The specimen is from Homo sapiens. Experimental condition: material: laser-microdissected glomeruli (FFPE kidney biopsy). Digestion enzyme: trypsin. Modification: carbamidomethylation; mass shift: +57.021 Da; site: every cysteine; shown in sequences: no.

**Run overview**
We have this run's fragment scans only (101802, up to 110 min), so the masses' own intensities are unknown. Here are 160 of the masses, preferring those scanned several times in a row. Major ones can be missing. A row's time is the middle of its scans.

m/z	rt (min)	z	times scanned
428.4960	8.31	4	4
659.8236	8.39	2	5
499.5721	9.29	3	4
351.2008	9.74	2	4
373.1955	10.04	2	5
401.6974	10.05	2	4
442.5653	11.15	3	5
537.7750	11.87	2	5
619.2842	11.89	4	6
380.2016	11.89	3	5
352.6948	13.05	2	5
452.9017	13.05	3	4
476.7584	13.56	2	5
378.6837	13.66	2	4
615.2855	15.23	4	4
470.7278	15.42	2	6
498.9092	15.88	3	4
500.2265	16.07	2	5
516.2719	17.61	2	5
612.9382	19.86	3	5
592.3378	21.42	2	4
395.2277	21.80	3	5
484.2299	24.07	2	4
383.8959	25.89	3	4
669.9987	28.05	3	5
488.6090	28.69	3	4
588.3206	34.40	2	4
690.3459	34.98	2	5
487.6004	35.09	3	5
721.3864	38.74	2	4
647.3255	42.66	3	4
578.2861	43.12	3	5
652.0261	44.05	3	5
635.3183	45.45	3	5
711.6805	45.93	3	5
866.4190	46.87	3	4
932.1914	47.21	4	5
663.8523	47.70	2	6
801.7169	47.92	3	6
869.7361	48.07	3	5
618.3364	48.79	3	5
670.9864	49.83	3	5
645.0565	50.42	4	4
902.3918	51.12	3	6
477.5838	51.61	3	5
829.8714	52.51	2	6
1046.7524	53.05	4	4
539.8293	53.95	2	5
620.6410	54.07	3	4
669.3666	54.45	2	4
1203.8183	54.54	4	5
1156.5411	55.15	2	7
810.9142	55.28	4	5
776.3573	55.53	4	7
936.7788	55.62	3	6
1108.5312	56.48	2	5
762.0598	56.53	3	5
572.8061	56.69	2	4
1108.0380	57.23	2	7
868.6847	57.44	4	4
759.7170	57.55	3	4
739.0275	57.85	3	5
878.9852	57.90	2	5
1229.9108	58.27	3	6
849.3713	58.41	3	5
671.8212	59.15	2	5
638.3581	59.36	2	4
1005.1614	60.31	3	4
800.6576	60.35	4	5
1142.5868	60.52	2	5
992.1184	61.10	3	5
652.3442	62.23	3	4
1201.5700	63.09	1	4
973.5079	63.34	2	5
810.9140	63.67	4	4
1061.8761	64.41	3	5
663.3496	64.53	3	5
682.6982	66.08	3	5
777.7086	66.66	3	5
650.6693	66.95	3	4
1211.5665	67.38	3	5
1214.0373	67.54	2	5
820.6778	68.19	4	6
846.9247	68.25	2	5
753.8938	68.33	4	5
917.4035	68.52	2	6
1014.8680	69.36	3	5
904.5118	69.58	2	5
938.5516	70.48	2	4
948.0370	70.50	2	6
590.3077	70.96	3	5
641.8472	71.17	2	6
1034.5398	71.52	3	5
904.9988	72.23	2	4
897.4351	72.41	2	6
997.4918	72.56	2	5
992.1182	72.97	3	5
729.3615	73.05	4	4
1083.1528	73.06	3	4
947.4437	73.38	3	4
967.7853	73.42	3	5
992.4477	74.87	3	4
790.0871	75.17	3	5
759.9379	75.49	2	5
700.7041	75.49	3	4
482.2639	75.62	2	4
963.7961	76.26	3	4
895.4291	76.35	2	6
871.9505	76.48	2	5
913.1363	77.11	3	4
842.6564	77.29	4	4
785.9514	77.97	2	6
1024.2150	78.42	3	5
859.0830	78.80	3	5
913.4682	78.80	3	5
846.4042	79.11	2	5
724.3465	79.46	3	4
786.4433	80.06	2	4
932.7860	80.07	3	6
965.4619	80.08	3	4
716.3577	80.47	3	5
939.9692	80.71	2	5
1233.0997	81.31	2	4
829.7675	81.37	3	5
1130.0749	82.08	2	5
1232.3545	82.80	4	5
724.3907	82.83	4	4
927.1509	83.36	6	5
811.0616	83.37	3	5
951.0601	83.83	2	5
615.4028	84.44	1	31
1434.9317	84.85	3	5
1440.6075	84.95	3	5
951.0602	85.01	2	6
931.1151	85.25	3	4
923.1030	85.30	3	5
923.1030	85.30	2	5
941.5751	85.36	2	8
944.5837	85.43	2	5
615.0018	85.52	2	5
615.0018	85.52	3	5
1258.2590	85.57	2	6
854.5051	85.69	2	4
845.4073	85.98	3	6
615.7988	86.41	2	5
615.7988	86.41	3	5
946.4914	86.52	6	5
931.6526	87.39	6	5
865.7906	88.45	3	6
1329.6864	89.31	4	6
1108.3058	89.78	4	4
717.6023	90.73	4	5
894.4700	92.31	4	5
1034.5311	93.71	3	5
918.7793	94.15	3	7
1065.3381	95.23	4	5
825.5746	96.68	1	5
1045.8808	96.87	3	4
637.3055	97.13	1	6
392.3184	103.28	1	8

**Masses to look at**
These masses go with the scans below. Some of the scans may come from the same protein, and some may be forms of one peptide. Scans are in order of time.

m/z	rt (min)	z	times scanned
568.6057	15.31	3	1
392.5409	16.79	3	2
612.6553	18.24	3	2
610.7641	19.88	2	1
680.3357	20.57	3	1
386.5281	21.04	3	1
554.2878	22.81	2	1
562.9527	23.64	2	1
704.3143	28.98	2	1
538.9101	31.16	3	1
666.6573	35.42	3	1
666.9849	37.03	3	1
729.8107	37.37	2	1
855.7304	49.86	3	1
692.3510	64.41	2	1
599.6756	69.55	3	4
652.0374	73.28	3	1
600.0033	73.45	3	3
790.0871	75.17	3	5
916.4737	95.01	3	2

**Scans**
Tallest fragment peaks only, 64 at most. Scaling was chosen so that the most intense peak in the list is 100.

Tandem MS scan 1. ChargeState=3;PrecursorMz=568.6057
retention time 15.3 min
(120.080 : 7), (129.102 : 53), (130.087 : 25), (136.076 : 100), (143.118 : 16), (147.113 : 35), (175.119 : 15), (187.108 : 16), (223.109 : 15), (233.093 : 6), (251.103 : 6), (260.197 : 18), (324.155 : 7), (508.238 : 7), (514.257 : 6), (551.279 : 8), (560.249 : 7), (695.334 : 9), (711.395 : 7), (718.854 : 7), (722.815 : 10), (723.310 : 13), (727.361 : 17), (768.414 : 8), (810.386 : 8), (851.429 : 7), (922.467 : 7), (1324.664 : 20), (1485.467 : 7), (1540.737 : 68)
Candidate: YSEKEDK[+14.0157]YEEEIK
Reliability: 0.40
Lower-ranked matches: YSEK[+14.0157]EDKYEEEIK (prob. 0.25); YSEKE[+14.0157]DKYEEEIK (prob. 0.10); YSEKED[+14.0157]KYEEEIK (prob. 0.05)
From: Tropomyosin alpha-4 chain (TPM4, P67936)
Matched peaks under the best match: 129.102: y1-H2O; 130.087: y1-NH3; 136.076: imm. Y; 147.113: y1; 223.109: a2; 233.093: b2-H2O; 251.103: b2; 260.197: y2; 508.238: b4; 718.854: y11-NH3²⁺; 722.815: b11²⁺; 727.361: y11²⁺; 810.386: y6; 1324.664: y10; 1540.737: y12

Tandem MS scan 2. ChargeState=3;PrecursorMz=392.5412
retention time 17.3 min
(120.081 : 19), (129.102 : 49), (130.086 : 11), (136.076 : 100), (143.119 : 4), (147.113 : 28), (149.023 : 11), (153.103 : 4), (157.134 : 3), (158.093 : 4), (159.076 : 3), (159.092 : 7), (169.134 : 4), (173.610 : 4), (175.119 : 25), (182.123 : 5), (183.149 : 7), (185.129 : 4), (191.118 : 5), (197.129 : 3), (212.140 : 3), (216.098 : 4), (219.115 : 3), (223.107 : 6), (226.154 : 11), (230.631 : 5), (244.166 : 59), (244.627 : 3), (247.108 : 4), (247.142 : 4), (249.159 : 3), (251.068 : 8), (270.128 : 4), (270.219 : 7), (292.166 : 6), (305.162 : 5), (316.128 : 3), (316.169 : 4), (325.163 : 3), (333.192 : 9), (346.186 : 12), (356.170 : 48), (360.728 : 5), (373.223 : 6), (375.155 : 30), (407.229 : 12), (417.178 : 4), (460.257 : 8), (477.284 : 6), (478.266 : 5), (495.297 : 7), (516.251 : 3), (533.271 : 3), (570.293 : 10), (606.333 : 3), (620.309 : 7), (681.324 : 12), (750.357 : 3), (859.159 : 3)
Candidate: KYVSQYYPK
Reliability: 0.99
From: Heterochromatin protein 1-binding protein 3 (HP1BP3, Q5SSJ5)
Matched peaks: 129.102: y1-H2O; 130.086: y1-NH3; 136.076: imm. Y; 147.113: y1; 216.098: internal SQ; 226.154: y2-H2O; 230.631: b4-H2O²⁺; 244.166: y2; 292.166: b2; 373.223: b3-H2O; 407.229: y3; 460.257: b4-H2O; 478.266: b4; 570.293: y4; 681.324: y5-NH3

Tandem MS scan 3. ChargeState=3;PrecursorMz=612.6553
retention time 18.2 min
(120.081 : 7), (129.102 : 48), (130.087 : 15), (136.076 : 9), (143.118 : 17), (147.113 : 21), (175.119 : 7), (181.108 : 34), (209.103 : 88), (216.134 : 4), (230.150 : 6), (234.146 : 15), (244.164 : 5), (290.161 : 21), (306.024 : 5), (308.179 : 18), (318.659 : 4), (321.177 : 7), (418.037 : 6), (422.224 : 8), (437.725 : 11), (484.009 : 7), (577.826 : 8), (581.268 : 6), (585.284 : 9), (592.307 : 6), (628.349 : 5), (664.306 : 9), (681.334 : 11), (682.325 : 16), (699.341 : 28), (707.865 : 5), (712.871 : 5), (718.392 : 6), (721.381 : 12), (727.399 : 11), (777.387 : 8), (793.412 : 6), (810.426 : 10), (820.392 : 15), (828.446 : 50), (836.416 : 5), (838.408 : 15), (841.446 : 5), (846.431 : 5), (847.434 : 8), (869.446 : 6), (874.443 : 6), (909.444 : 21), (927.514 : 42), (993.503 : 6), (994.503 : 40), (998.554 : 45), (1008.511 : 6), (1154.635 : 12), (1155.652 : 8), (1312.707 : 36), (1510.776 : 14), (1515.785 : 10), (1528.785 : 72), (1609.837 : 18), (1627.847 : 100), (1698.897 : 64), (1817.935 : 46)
Candidate: HAVSEGTKAVTK[+42.0106]YTSSK
Reliability: 0.50
Lower-ranked matches: HAVSEGTK[+42.0106]AVTKYTSSK (prob. 0.35)
From: Histone H2B type 2-E (H2BC21, Q16778) (or a close relative)
Matched peaks under the best match: 129.102: y1-H2O; 130.087: y1-NH3; 136.076: imm. Y; 143.118: imm. K(ac); 147.113: y1; 181.108: a2; 209.103: b2; 216.134: y2-H2O; 230.150: internal TK; 234.146: y2; 290.161: b3-H2O; 321.177: y3; 422.224: y4; 577.826: y10²⁺; 581.268: b6; 585.284: y5; 628.349: y11²⁺; 664.306: b7-H2O; 682.325: b7; 707.865: b13²⁺; 712.871: y13-NH3²⁺; 721.381: y13²⁺; 810.426: b8; 836.416: b16-H2O²⁺; 841.446: y16-NH3²⁺; 1154.635: y10; 1312.707: y12; 1510.776: y14-H2O; 1515.785: b14; 1528.785: y14; 1609.837: y15-H2O; 1627.847: y15; 1698.897: y16

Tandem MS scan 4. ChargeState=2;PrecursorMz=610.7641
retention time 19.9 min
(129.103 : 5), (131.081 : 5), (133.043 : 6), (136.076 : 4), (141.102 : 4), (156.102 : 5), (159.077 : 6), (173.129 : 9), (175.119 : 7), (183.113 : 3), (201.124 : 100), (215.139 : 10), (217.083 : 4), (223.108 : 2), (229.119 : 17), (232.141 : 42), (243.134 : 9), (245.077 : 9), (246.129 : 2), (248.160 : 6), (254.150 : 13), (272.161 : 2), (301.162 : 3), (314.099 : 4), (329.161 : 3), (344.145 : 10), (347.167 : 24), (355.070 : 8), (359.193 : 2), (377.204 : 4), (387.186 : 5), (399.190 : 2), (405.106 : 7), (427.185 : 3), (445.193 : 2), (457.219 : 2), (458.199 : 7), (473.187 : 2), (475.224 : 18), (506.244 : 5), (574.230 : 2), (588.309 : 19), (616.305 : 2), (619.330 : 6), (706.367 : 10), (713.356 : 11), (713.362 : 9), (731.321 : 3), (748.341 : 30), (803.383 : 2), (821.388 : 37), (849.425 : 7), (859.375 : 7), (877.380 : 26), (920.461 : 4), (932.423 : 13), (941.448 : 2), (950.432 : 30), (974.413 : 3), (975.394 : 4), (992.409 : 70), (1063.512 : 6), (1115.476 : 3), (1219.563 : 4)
Candidate: DIDECLQN[+0.9840]GR
Reliability: 0.99
From: Fibrillin-1 (FBN1, P35555)
Matched peaks: 133.043: imm. C(cam); 175.119: y1; 201.124: a2; 217.083: internal DE-CO; 229.119: b2; 232.141: y2; 245.077: internal DE; 344.145: b3; 347.167: y3; 405.106: internal DEC; 445.193: a4; 458.199: y4-NH3; 473.187: b4; 475.224: y4; 588.309: y5; 731.321: y6-NH3; 748.341: y6; 859.375: y7-H2O; 877.380: y7; 992.409: y8

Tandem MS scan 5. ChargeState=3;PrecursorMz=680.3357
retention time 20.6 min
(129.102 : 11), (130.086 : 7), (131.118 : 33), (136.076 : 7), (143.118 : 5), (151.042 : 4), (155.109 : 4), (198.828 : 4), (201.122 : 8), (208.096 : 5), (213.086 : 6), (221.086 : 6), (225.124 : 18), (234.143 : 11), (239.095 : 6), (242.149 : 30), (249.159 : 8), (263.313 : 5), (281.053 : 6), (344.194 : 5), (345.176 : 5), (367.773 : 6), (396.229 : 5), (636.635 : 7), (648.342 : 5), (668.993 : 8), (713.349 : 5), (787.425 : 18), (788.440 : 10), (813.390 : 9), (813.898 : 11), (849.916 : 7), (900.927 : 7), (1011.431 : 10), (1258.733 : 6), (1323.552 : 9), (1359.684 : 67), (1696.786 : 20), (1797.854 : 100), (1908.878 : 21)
Candidate: not identified

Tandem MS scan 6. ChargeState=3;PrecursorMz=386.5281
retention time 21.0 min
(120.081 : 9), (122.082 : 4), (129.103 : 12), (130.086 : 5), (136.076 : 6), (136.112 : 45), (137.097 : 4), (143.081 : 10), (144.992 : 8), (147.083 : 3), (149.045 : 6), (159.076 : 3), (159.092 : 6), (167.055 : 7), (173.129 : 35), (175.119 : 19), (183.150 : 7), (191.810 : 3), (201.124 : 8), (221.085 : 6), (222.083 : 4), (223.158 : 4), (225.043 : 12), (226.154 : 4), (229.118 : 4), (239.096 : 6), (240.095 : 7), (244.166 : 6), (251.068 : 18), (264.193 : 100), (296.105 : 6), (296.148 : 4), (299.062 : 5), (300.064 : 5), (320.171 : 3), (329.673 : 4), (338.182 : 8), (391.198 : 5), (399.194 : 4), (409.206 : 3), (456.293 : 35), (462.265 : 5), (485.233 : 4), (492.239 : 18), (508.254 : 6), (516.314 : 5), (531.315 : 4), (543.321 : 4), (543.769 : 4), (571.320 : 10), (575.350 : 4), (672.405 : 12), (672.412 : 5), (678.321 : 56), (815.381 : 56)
Candidate: AASLHWTSER
Reliability: 0.99
From: Succinate dehydrogenase [ubiquinone] cytochrome b small subunit, mitochondrial (SDHD, O14521)
Matched peaks: 143.081: b2; 159.092: imm. W; 175.119: y1; 320.171: internal SLH-H2O; 338.182: internal SLH; 391.198: y3; 492.239: y4; 508.254: y8²⁺; 543.769: y9²⁺; 678.321: y5; 815.381: y6

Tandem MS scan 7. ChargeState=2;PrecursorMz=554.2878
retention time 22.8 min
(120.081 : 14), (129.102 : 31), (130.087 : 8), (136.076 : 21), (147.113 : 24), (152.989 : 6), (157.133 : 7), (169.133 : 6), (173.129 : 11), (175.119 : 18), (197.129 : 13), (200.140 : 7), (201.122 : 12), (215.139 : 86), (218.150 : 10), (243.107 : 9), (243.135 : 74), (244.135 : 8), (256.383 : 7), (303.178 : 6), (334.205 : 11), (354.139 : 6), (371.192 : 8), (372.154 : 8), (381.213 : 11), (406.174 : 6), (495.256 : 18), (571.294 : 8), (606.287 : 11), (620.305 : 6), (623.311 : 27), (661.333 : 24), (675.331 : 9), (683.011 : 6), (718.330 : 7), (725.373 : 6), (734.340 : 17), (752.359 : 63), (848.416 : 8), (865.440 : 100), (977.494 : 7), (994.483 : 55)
Candidate: IEIEQNYAK
Reliability: 0.99
From: Formin-binding protein 1-like (FNBP1L, Q5T0N5)
Matched peaks: 129.102: y1-H2O; 130.087: y1-NH3; 136.076: imm. Y; 147.113: y1; 200.140: y2-H2O; 201.122: y2-NH3; 215.139: a2; 218.150: y2; 243.107: internal QN; 243.135: b2; 354.139: internal EQN-H2O; 371.192: internal IEQ; 372.154: internal EQN; 381.213: y3; 406.174: internal QNY; 495.256: y4; 606.287: y5-NH3; 623.311: y5; 734.340: y6-H2O; 752.359: y6; 848.416: y7-NH3; 865.440: y7; 994.483: y8

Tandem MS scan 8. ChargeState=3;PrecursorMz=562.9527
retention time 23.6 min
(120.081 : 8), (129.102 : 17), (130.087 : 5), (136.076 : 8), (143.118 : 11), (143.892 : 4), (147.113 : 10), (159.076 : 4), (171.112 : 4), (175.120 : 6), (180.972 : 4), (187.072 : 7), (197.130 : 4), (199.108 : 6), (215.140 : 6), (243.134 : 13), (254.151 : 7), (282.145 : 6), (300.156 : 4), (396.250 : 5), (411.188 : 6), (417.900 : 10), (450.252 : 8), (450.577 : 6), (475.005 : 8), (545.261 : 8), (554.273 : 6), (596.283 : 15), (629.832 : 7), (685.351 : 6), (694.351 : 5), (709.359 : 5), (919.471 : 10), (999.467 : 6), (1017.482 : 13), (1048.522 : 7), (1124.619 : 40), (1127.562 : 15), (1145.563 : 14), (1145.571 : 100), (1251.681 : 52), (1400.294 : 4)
Candidate: no confident match

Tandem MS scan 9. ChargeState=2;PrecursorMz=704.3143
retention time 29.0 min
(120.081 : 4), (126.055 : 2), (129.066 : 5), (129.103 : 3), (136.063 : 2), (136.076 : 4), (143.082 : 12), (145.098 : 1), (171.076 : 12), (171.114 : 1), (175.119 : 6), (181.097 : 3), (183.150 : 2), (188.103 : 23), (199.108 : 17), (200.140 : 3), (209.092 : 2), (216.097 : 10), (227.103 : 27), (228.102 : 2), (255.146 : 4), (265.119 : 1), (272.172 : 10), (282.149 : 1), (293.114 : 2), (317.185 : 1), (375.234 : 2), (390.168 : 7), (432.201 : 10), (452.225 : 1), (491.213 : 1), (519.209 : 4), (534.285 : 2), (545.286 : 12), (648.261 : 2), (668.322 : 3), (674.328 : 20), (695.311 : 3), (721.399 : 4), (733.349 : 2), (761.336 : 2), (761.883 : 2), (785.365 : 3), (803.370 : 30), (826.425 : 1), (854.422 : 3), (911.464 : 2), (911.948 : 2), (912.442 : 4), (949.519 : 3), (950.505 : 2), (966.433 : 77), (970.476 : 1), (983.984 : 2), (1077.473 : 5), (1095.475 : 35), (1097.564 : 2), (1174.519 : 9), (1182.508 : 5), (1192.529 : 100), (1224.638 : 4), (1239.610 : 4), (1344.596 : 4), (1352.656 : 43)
Candidate: NTPEYEELCPR
Reliability: 0.99
From: Fibrillin-1 (FBN1, P35555)
Matched peaks: 136.076: imm. Y; 171.114: internal TP-CO; 175.119: y1; 181.097: internal TP-H2O; 188.103: a2; 199.108: internal TP; 209.092: internal PE-H2O; 216.097: b2; 227.103: internal PE; 255.146: y2-NH3; 265.119: internal EY-CO; 272.172: y2; 293.114: internal EY; 390.168: internal PEY; 432.201: y3; 491.213: internal TPEY; 519.209: internal PEYE; 545.286: y4; 674.328: y5; 695.311: parent-H2O²⁺; 761.336: internal PEYEEL; 785.365: y6-H2O; 803.370: y6; 966.433: y7; 1077.473: y8-H2O; 1095.475: y8; 1174.519: y9-H2O; 1192.529: y9

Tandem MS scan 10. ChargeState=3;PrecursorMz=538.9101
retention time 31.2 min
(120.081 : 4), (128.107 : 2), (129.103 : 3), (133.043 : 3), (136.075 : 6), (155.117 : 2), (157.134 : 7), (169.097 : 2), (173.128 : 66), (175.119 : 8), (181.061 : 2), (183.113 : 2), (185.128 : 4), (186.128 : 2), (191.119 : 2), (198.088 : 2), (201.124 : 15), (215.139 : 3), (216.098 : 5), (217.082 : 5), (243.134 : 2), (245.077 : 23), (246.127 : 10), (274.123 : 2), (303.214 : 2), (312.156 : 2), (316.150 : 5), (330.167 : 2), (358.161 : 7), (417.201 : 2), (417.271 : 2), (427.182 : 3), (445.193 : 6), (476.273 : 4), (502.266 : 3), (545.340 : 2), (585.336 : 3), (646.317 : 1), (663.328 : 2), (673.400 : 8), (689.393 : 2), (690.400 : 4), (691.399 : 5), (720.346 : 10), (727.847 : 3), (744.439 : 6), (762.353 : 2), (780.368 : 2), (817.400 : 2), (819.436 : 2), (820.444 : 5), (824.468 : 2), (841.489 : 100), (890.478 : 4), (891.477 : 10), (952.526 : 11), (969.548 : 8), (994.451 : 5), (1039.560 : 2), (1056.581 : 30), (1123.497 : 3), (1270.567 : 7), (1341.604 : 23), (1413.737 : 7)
Candidate: CLAFECPENYRR
Reliability: 0.99
From: Fibulin-1 (FBLN1, P23142)
Matched peaks: 120.081: imm. F; 133.043: a1; 136.075: imm. Y; 175.119: y1; 246.127: a2; 274.123: b2; 476.273: y3-H2O; 720.346: y5-NH3; 727.847: y11²⁺; 817.400: y6-NH3; 994.451: y7; 1123.497: y8; 1270.567: y9; 1341.604: y10
Looks chimeric with: SLDEISQPAQELKR, 3+, precursor 538.62. Ions: 201.124: b2; 303.214: y2; 316.150: b3; 445.193: b4; 545.340: y4; 673.400: y5; 744.439: y6; 841.489: y7; 969.548: y8; 1056.581: y9; 1413.737: y12

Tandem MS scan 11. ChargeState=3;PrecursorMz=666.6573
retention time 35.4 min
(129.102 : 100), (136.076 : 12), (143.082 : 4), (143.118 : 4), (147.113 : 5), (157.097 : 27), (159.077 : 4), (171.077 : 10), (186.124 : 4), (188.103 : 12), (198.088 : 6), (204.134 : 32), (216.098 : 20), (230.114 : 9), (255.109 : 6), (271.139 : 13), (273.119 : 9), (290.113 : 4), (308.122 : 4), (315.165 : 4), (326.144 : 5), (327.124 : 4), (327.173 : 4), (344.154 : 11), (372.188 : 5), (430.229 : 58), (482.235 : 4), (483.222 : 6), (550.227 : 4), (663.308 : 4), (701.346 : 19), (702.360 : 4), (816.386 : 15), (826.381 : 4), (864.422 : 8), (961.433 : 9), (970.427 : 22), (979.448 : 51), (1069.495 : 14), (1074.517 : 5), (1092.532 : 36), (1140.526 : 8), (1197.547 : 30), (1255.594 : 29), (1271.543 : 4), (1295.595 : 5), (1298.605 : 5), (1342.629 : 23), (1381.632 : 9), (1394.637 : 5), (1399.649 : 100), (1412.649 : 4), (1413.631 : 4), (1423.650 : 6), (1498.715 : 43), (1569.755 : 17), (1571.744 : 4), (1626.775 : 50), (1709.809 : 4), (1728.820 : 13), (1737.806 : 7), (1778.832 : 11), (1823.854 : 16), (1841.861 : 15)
Candidate: GVNTGAVGSYIYDRDPEGK
Reliability: 0.99
From: Cysteine-rich protein 2 (CRIP2, P52943)
Matched peaks: 129.102: a2; 136.076: imm. Y; 147.113: y1; 157.097: b2; 159.077: internal TG; 186.124: y2-H2O; 188.103: internal NT-CO; 198.088: internal NT-H2O; 204.134: y2; 216.098: internal NT; 230.114: internal TGA; 255.109: internal NTG-H2O; 271.139: b3; 273.119: internal NTG; 290.113: internal GSY-H2O; 308.122: internal GSY; 315.165: y3-H2O; 344.154: internal NTGA; 372.188: b4; 430.229: y4; 482.235: b6-H2O; 483.222: b6-NH3; 550.227: internal YDRD; 663.308: y11-NH3²⁺; 816.386: y7; 864.422: y16²⁺; 961.433: y8-H2O; 979.448: y8; 1074.517: y9-H2O; 1092.532: y9; 1255.594: y10; 1342.629: y11; 1381.632: y12-H2O; 1399.649: y12; 1498.715: y13; 1569.755: y14; 1626.775: y15; 1709.809: y16-H2O; 1823.854: y17-H2O; 1841.861: y17

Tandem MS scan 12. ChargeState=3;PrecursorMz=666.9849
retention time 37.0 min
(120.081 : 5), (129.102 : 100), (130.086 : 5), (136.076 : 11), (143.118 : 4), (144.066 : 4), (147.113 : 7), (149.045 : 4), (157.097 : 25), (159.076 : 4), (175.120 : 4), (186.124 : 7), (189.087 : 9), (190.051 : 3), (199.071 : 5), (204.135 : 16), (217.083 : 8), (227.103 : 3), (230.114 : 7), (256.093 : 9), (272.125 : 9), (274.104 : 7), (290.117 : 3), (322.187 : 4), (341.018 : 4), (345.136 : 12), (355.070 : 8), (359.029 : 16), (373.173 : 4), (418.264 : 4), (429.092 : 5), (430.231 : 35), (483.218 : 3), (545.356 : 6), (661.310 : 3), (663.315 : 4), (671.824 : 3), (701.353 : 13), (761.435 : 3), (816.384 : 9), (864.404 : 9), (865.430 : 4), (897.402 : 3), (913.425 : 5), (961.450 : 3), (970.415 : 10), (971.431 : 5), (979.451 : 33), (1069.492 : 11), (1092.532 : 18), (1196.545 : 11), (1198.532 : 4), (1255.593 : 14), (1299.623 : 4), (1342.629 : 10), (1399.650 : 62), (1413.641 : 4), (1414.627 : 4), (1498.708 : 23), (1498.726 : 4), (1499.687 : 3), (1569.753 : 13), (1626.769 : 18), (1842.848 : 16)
Compared with scan 11, the neutral mass is about 0.98 Da heavier. Shared peaks include scan 11's y8, y9, y10, y11, y12, y13, y14 and y15. Shifted by that mass: that scan's b3 to 272.125, b4 to 373.173, y17 to 1842.848.
Candidate: GVN[+0.9840]TGAVGSYIYDRDPEGK
Reliability: 0.99
From: Cysteine-rich protein 2 (CRIP2, P52943)
Matched peaks: 129.102: a2; 130.086: y1-NH3; 136.076: imm. Y; 147.113: y1; 157.097: b2; 159.076: internal TG; 186.124: y2-H2O; 189.087: internal N[+0.9840]T-CO; 199.071: internal N[+0.9840]T-H2O; 204.135: y2; 217.083: internal N[+0.9840]T; 227.103: internal PE; 230.114: internal TGA; 256.093: internal N[+0.9840]TG-H2O; 272.125: b3; 274.104: internal N[+0.9840]TG; 373.173: b4; 430.231: y4; 483.218: b6-H2O; 661.310: parent-NH3³⁺; 671.824: y11²⁺; 701.353: y6; 816.384: y7; 913.425: y17-NH3²⁺; 979.451: y8; 1092.532: y9; 1255.593: y10; 1342.629: y11; 1399.650: y12; 1498.726: y13; 1569.753: y14; 1626.769: y15; 1842.848: y17

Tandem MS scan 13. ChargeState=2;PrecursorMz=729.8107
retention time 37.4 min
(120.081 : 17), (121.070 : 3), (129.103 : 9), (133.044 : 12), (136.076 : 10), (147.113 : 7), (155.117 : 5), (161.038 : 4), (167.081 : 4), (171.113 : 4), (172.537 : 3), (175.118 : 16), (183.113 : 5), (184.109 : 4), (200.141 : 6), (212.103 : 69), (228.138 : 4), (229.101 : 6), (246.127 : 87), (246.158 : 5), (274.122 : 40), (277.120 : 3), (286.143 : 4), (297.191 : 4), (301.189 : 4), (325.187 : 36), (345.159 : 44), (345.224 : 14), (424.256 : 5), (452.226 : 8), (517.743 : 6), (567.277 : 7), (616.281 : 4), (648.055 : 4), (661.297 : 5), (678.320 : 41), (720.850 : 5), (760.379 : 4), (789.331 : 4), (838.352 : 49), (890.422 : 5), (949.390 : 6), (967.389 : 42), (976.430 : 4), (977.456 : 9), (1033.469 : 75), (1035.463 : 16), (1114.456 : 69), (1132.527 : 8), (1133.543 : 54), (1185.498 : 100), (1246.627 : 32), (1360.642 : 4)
Compared with scan 10, this peptide measures about 156.10 Da lighter. Shared peaks include that scan's b2 and y1. Moved by the same mass: scan 10's y7 to 838.352 (y6 here), y8 to 967.389 (y7 here), y9 to 1114.456 (y8 here), y10 to 1185.498 (y9 here).
Candidate: CLAFECPENYR
Reliability: 0.99
From: Fibulin-1 (FBLN1, P23142)
Matched peaks: 120.081: imm. F; 133.044: a1; 136.076: imm. Y; 175.118: y1; 246.127: a2; 274.122: b2; 277.120: internal FE; 345.159: b3; 452.226: y3; 661.297: y5-NH3; 678.320: y5; 838.352: y6; 949.390: y7-H2O; 967.389: y7; 1114.456: y8; 1185.498: y9

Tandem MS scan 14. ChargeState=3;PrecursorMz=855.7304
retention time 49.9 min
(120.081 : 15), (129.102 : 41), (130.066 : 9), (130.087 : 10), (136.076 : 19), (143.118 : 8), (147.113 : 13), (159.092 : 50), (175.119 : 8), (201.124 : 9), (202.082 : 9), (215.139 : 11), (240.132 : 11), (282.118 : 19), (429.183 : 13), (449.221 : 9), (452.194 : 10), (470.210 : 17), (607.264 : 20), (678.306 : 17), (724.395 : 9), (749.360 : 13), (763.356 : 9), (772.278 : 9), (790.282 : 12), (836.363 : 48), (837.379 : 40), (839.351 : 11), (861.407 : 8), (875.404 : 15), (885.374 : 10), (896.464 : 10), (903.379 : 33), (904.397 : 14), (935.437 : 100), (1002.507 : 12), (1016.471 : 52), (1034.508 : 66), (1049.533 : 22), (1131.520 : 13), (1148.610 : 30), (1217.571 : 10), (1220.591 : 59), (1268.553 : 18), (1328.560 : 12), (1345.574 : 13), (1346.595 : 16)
Candidate: none found

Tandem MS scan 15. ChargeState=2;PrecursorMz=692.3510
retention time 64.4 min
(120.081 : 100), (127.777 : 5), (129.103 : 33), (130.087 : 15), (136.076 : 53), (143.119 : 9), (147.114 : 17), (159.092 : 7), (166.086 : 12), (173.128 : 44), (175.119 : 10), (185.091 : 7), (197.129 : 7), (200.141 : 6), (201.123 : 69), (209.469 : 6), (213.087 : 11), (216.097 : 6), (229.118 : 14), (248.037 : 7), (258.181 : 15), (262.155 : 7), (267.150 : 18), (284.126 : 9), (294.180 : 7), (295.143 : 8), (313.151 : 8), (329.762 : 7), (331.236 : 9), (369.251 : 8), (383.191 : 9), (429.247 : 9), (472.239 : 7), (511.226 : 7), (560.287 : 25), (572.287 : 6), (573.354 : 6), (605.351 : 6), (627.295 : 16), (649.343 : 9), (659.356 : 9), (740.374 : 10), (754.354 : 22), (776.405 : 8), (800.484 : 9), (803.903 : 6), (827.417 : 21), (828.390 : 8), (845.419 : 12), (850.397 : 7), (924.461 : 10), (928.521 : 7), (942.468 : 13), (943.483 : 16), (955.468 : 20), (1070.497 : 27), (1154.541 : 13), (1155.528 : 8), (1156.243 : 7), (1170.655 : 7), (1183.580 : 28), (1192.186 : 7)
Candidate: SILDQSISSFMR
Reliability: 0.99
From: Sulfotransferase 1C2 (SULT1C2, O00338)
Matched peaks: 120.081: imm. F; 173.128: a2; 175.119: y1; 201.123: b2; 627.295: y5; 740.374: y6; 827.417: y7; 955.468: y8; 1070.497: y9; 1183.580: y10

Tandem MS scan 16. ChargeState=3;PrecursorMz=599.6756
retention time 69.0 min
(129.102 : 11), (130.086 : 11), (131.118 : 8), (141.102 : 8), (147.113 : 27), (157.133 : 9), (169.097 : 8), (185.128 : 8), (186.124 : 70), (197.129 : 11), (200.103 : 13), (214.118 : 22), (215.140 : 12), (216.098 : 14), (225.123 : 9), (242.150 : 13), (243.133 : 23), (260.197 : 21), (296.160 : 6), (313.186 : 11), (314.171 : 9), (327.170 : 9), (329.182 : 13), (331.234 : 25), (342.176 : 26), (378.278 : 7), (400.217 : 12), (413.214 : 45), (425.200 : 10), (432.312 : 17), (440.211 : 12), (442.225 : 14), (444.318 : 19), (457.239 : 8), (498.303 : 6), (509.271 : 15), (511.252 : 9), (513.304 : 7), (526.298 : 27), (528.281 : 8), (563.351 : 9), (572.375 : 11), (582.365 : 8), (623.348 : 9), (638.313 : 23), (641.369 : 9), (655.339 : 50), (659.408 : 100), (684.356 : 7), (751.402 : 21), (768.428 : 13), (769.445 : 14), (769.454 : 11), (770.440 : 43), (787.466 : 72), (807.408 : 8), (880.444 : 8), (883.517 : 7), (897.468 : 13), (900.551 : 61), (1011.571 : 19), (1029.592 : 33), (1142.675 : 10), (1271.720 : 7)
Candidate: NVQALEIELQSQLALK
Reliability: 0.99
From: Keratin, type I cytoskeletal 10 (KRT10, P13645) (or a close relative), a common contaminant
Matched peaks: 129.102: y1-H2O; 130.086: y1-NH3; 147.113: y1; 157.133: internal AL-CO; 185.128: internal AL; 186.124: a2; 200.103: internal QA; 214.118: b2; 215.140: internal LE-CO; 216.098: internal QS; 225.123: internal LE-H2O; 242.150: internal LQ; 243.133: internal LE; 260.197: y2; 296.160: internal ALE-H2O; 313.186: internal QAL; 314.171: internal ALE; 329.182: internal LQS; 331.234: y3; 342.176: b3; 400.217: internal SQLA; 413.214: b4; 444.318: y4; 457.239: internal LQSQ; 498.303: a5; 509.271: b5-NH3; 526.298: b5; 572.375: y5; 638.313: b6-NH3; 655.339: b6; 659.408: y6; 751.402: b7-NH3; 768.428: b7; 769.454: y7-H2O; 770.440: y7-NH3; 787.466: y7; 880.444: b8-NH3; 883.517: y8-NH3; 897.468: b8; 900.551: y8; 1029.592: y9; 1142.675: y10; 1271.720: y11

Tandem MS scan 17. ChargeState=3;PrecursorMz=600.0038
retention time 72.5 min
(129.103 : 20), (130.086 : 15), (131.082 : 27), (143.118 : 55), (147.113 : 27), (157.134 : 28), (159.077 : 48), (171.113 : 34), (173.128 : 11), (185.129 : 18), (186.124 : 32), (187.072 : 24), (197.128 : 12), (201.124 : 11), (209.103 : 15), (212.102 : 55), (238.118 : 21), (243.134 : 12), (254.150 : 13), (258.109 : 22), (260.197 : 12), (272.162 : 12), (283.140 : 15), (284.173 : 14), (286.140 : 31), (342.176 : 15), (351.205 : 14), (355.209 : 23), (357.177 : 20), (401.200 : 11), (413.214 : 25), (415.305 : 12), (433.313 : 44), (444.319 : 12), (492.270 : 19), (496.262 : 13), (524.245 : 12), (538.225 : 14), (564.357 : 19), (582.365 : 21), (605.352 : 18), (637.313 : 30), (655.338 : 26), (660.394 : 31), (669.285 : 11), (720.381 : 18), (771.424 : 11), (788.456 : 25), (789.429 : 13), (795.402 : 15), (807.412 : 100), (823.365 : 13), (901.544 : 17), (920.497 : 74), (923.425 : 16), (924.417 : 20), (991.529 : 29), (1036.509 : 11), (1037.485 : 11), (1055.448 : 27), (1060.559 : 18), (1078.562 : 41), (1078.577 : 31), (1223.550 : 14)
Against scan 16, the neutral mass is about 0.98 Da heavier. Shared peaks include scan 16's b3, b4, b6, y1, y2 and y4. Shifted by that mass: that scan's y6 to 660.394, y7 to 788.456, y8 to 901.544.
Candidate: NVQALEIELQSQ[+0.9840]LALK
Reliability: 0.95
From: Keratin, type I cytoskeletal 10 (KRT10, P13645) (or a close relative), a common contaminant
Matched peaks: 129.103: y1-H2O; 130.086: y1-NH3; 147.113: y1; 186.124: a2; 260.197: y2; 342.176: b3; 413.214: b4; 444.319: y4; 655.338: b6; 660.394: y6; 771.424: y7-NH3; 788.456: y7; 901.544: y8

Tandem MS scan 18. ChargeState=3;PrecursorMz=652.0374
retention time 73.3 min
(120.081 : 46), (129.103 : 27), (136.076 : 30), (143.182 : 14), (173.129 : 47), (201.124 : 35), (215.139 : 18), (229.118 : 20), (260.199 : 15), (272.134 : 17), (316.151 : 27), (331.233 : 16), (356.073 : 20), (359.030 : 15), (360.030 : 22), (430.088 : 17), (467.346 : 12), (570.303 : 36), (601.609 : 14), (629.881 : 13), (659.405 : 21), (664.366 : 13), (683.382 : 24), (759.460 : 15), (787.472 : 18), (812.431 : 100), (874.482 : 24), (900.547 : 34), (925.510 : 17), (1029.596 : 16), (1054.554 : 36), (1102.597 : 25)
Relative to scan 16, this peptide measures about 157.09 Da heavier. Shared peaks include scan 16's y2, y3, y6, y7, y8 and y9. Moved by the same mass: that scan's b4 to 570.303 (b5 here), b5 to 683.382 (b6 here), b6 to 812.431 (b7 here), b7 to 925.510 (b8 here), b8 to 1054.554 (b9 here).
Candidate: RN[+0.9840]VQALEIELQSQLALK
Reliability: 0.90
Lower-ranked matches: RNVQ[+0.9840]ALEIELQSQLALK (prob. 0.05)
From: Keratin, type I cytoskeletal 10 (KRT10, P13645) (or a close relative), a common contaminant
Matched peaks under the best match: 129.103: y1-H2O; 260.199: y2; 272.134: b2; 331.233: y3; 570.303: b5; 659.405: y6; 683.382: b6; 787.472: y7; 812.431: b7; 900.547: y8; 925.510: b8; 1029.596: y9; 1054.554: b9

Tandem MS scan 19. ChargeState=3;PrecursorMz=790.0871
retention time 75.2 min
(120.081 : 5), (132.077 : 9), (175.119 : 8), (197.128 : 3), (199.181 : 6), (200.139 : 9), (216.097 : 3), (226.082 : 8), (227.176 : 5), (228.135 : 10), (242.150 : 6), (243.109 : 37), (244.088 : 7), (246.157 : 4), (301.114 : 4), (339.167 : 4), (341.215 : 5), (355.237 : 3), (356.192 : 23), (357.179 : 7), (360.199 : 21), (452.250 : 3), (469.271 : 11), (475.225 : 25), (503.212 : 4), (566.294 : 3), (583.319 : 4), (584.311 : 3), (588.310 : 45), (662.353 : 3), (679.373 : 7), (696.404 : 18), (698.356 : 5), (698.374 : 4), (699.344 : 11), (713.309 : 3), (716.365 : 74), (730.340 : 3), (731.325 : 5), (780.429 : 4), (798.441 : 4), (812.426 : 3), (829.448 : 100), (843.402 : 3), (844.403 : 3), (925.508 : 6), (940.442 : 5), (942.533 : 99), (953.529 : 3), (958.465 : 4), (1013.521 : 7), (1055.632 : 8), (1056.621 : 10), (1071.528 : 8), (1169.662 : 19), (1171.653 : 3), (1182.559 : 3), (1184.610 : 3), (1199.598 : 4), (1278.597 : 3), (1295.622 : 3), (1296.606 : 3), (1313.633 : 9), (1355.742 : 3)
Candidate: NQILNLTTDN[+0.9840]ANILLQIDNAR
Reliability: 0.90
From: Keratin, type I cytoskeletal 10 (KRT10, P13645) (or a close relative), a common contaminant
Matched peaks: 175.119: y1; 199.181: internal IL-CO; 200.139: internal LN-CO; 226.082: b2-NH3; 227.176: internal IL; 228.135: internal LN; 242.150: internal QI; 243.109: b2; 246.157: y2; 301.114: internal N[+0.9840]AN; 339.167: b3-NH3; 341.215: internal ILN; 355.237: internal QIL; 356.192: b3; 357.179: internal QID; 360.199: y3; 452.250: b4-NH3; 469.271: b4; 475.225: y4; 566.294: b5-NH3; 583.319: b5; 588.310: y5; 679.373: b6-NH3; 696.404: b6; 698.356: y6-H2O; 699.344: y6-NH3; 716.365: y6; 780.429: b7-NH3; 812.426: y7-NH3; 829.448: y7; 925.508: y8-NH3; 942.533: y8; 1013.521: b9; 1055.632: y9; 1169.662: y10; 1182.559: b11-NH3; 1199.598: b11; 1295.622: b12-H2O; 1296.606: b12-NH3; 1313.633: b12; 1355.742: y12

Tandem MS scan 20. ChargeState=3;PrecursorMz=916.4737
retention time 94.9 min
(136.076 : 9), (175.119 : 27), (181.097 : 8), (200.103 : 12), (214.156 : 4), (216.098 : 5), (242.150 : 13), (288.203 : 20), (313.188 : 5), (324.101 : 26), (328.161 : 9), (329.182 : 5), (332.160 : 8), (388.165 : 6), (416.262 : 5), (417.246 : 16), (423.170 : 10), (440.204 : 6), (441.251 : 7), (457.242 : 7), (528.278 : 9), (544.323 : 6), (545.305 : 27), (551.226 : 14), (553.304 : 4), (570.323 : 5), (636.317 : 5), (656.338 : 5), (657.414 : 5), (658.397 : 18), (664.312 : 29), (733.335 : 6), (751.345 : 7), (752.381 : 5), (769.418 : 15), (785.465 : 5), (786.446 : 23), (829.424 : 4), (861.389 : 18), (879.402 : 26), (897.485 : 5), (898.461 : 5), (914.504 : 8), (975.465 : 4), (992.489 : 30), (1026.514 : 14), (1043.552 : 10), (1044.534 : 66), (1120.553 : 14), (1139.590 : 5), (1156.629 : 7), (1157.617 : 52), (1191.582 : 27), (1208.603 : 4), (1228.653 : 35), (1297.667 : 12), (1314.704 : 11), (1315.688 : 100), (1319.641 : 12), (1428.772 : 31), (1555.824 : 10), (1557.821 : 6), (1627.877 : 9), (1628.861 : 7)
Candidate: YCVQLSQIQAQISALEEQLQQ[+0.9840]IR
Reliability: 0.80
Lower-ranked matches: YCVQLSQIQAQISALEEQLQ[+0.9840]QIR (prob. 0.20)
From: Keratin, type I cytoskeletal 10 (KRT10, P13645) (or a close relative), a common contaminant
Matched peaks under the best match: 136.076: imm. Y; 175.119: y1; 200.103: internal QA; 214.156: internal QL-CO; 216.098: internal SQ; 242.150: internal QL; 288.203: y2; 313.188: internal IQA; 324.101: b2; 328.161: internal QAQ; 329.182: internal QLS; 388.165: internal CVQ; 417.246: y3; 423.170: b3; 457.242: internal QLSQ; 528.278: y4-NH3; 545.305: y4; 551.226: b4; 636.317: a5; 664.312: b5; 733.335: b6-H2O; 751.345: b6; 769.418: y6-NH3; 786.446: y6; 861.389: b7-H2O; 879.402: b7; 897.485: y7-H2O; 898.461: y7-NH3; 975.465: b8-NH3; 992.489: b8; 1026.514: y8-H2O; 1044.534: y8; 1120.553: b9; 1157.617: y9; 1191.582: b10; 1228.653: y10; 1297.667: y11-H2O; 1315.688: y11; 1319.641: b11; 1428.772: y12; 1627.877: y14

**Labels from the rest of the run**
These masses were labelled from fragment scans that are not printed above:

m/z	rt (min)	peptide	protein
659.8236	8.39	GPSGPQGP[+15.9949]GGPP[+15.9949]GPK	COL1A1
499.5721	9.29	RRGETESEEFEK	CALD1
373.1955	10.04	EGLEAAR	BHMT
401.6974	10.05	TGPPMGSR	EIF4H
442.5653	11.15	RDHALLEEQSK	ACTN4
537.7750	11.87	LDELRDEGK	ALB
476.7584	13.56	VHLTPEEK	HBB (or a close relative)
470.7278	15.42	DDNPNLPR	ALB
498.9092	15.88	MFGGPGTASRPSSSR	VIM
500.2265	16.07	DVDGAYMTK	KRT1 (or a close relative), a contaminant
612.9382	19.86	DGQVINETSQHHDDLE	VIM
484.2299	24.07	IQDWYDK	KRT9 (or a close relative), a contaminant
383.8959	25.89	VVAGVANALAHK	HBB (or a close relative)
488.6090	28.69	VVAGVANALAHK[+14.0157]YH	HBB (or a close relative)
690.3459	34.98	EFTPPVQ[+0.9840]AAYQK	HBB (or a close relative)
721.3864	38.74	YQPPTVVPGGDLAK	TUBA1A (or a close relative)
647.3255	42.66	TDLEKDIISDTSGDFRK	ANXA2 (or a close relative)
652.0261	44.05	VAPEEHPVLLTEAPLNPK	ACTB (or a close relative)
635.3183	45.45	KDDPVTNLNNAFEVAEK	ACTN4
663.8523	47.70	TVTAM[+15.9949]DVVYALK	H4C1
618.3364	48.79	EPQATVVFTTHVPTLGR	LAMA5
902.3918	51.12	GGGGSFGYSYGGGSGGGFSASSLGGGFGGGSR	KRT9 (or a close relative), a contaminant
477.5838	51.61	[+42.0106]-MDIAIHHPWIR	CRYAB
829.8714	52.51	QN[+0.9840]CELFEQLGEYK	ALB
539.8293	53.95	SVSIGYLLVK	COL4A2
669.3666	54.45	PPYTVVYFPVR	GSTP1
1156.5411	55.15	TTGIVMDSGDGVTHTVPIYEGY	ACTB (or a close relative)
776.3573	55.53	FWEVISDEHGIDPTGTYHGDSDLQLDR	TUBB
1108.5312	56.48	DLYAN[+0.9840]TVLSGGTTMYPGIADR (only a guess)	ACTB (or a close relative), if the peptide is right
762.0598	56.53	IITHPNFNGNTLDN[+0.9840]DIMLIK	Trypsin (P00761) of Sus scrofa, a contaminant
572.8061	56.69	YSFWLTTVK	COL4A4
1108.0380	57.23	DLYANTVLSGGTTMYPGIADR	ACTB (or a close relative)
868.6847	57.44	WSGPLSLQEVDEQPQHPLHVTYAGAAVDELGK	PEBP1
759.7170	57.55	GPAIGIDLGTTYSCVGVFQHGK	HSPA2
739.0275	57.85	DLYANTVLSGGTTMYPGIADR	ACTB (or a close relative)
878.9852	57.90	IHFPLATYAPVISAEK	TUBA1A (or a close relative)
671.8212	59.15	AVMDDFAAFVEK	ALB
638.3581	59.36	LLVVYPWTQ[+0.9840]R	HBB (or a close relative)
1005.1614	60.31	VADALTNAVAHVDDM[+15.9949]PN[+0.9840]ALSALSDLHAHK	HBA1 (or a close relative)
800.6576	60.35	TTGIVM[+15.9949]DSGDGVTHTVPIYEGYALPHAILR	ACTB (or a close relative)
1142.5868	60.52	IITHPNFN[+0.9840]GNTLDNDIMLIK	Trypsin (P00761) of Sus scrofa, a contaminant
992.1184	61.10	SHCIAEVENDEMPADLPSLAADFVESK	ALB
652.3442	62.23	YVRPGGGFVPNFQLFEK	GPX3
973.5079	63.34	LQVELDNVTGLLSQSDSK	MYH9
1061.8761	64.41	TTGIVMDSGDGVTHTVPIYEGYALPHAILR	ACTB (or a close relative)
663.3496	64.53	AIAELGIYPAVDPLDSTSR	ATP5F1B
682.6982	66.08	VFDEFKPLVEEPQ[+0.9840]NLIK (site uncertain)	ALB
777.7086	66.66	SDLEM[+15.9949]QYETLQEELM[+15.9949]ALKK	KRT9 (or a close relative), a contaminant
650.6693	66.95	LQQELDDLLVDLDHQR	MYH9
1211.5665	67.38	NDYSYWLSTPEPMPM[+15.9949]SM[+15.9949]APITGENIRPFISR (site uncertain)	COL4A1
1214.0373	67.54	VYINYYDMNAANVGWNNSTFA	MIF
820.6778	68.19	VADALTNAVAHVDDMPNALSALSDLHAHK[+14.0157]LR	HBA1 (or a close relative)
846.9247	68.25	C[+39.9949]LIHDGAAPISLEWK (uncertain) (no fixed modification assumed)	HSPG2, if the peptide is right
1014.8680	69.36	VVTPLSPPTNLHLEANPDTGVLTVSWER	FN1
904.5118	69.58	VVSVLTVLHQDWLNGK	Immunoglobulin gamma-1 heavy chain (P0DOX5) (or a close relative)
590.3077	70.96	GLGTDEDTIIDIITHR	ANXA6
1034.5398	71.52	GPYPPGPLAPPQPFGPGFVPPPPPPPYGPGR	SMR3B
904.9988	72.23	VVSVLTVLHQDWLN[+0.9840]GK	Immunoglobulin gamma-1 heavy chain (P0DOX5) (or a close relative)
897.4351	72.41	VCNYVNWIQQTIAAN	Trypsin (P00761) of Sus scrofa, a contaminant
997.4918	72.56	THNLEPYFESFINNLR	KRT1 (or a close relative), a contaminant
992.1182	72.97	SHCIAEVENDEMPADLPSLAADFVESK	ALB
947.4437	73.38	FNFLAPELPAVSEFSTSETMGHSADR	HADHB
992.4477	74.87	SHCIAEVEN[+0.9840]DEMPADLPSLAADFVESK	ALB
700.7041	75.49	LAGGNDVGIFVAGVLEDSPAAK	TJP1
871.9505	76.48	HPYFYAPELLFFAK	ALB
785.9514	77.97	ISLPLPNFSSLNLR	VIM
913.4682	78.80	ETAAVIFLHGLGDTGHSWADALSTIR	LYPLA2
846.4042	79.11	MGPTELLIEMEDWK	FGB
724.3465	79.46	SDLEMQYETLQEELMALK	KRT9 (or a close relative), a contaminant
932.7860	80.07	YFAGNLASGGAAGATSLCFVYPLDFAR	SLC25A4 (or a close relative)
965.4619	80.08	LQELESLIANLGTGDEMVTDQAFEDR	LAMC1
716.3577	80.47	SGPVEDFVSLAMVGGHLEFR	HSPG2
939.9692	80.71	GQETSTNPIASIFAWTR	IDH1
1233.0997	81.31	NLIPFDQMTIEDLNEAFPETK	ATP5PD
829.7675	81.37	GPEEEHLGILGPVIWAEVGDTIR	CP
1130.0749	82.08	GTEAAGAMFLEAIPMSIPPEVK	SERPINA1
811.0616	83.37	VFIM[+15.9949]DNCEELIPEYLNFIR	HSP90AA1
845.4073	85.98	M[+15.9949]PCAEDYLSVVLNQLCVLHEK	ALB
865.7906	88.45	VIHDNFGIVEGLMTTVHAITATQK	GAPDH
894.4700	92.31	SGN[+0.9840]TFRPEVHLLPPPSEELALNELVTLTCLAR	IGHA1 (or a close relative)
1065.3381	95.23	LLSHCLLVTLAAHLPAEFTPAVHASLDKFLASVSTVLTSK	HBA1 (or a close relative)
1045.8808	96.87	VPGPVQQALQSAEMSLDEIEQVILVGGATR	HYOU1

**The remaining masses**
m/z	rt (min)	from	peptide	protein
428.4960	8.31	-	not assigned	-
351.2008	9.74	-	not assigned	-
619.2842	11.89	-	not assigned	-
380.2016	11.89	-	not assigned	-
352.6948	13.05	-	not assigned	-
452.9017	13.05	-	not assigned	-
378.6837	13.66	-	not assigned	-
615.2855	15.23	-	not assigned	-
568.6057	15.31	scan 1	YSEKEDK[+14.0157]YEEEIK (site uncertain)	TPM4
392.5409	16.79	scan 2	KYVSQYYPK	HP1BP3
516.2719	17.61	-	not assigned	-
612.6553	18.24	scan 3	HAVSEGTKAVTK[+42.0106]YTSSK (site uncertain)	H2BC21 (or a close relative)
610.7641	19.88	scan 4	DIDECLQN[+0.9840]GR	FBN1
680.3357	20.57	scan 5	not assigned	-
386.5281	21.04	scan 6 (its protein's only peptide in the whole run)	AASLHWTSER	SDHD (rests on one peptide)
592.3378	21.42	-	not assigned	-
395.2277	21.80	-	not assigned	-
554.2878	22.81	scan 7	IEIEQNYAK	FNBP1L
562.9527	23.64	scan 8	not assigned	-
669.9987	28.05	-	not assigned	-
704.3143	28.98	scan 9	NTPEYEELCPR	FBN1
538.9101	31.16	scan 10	CLAFECPENYRR	FBLN1
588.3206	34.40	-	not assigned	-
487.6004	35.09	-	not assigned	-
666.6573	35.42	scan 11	GVNTGAVGSYIYDRDPEGK	CRIP2
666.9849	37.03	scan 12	GVN[+0.9840]TGAVGSYIYDRDPEGK	CRIP2
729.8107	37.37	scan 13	CLAFECPENYR	FBLN1
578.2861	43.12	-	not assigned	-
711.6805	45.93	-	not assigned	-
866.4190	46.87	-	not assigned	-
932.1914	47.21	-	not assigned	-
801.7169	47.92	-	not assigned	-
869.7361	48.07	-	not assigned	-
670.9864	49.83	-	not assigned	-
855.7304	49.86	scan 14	not assigned	-
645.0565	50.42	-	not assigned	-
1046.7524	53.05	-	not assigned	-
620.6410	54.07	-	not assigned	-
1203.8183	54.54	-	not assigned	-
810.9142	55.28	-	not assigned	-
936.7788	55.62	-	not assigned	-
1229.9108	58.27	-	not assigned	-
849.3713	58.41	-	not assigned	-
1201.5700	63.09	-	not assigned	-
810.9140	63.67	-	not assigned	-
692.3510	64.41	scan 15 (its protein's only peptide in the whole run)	SILDQSISSFMR	SULT1C2 (rests on one peptide)
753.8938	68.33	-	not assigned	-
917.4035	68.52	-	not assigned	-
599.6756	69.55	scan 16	NVQALEIELQSQLALK	KRT10 (or a close relative), a contaminant
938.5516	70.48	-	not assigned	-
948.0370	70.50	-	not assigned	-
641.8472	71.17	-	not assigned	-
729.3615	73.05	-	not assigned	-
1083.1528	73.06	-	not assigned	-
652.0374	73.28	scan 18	RN[+0.9840]VQALEIELQSQLALK (site uncertain)	KRT10 (or a close relative), a contaminant
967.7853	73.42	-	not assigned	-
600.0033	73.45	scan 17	NVQALEIELQSQ[+0.9840]LALK	KRT10 (or a close relative), a contaminant
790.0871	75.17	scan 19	NQILNLTTDN[+0.9840]ANILLQIDNAR	KRT10 (or a close relative), a contaminant
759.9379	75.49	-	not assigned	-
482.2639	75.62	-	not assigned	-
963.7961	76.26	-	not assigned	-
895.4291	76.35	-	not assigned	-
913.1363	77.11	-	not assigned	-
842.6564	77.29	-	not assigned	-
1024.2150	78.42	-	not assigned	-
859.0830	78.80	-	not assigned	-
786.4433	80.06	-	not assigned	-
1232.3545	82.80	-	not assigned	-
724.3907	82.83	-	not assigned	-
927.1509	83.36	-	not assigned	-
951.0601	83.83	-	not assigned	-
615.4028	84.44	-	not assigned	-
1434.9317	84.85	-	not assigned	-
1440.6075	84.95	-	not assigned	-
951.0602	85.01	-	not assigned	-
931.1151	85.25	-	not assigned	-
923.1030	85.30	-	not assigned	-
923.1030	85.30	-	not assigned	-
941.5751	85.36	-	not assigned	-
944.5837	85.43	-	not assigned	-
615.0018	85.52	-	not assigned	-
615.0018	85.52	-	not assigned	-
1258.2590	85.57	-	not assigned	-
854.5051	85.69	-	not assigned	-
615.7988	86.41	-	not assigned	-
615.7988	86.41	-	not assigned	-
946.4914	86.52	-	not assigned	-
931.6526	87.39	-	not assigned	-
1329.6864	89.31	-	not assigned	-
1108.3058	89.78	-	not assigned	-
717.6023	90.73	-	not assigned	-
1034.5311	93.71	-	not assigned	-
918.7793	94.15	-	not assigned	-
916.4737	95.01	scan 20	YCVQLSQIQAQISALEEQLQQ[+0.9840]IR (site uncertain)	KRT10 (or a close relative), a contaminant
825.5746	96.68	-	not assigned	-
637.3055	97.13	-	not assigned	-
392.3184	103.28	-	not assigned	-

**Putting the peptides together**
- Scans 4 and 9: 2 peptides of Fibrillin-1 (FBN1, P35555). These scans cover residues 530-539 and 1000-1010 of its 2871 residues.
- Scans 10 and 13: 2 peptides of Fibulin-1 (FBLN1, P23142). These scans cover residues 551-562 of its 703 residues.
- Scans 16, 17, 18, 19 and 20: 4 peptides of Keratin, type I cytoskeletal 10 (KRT10, P13645), a common contaminant. These scans cover residues 208-228, 370-386 and 400-422 of its 584 residues.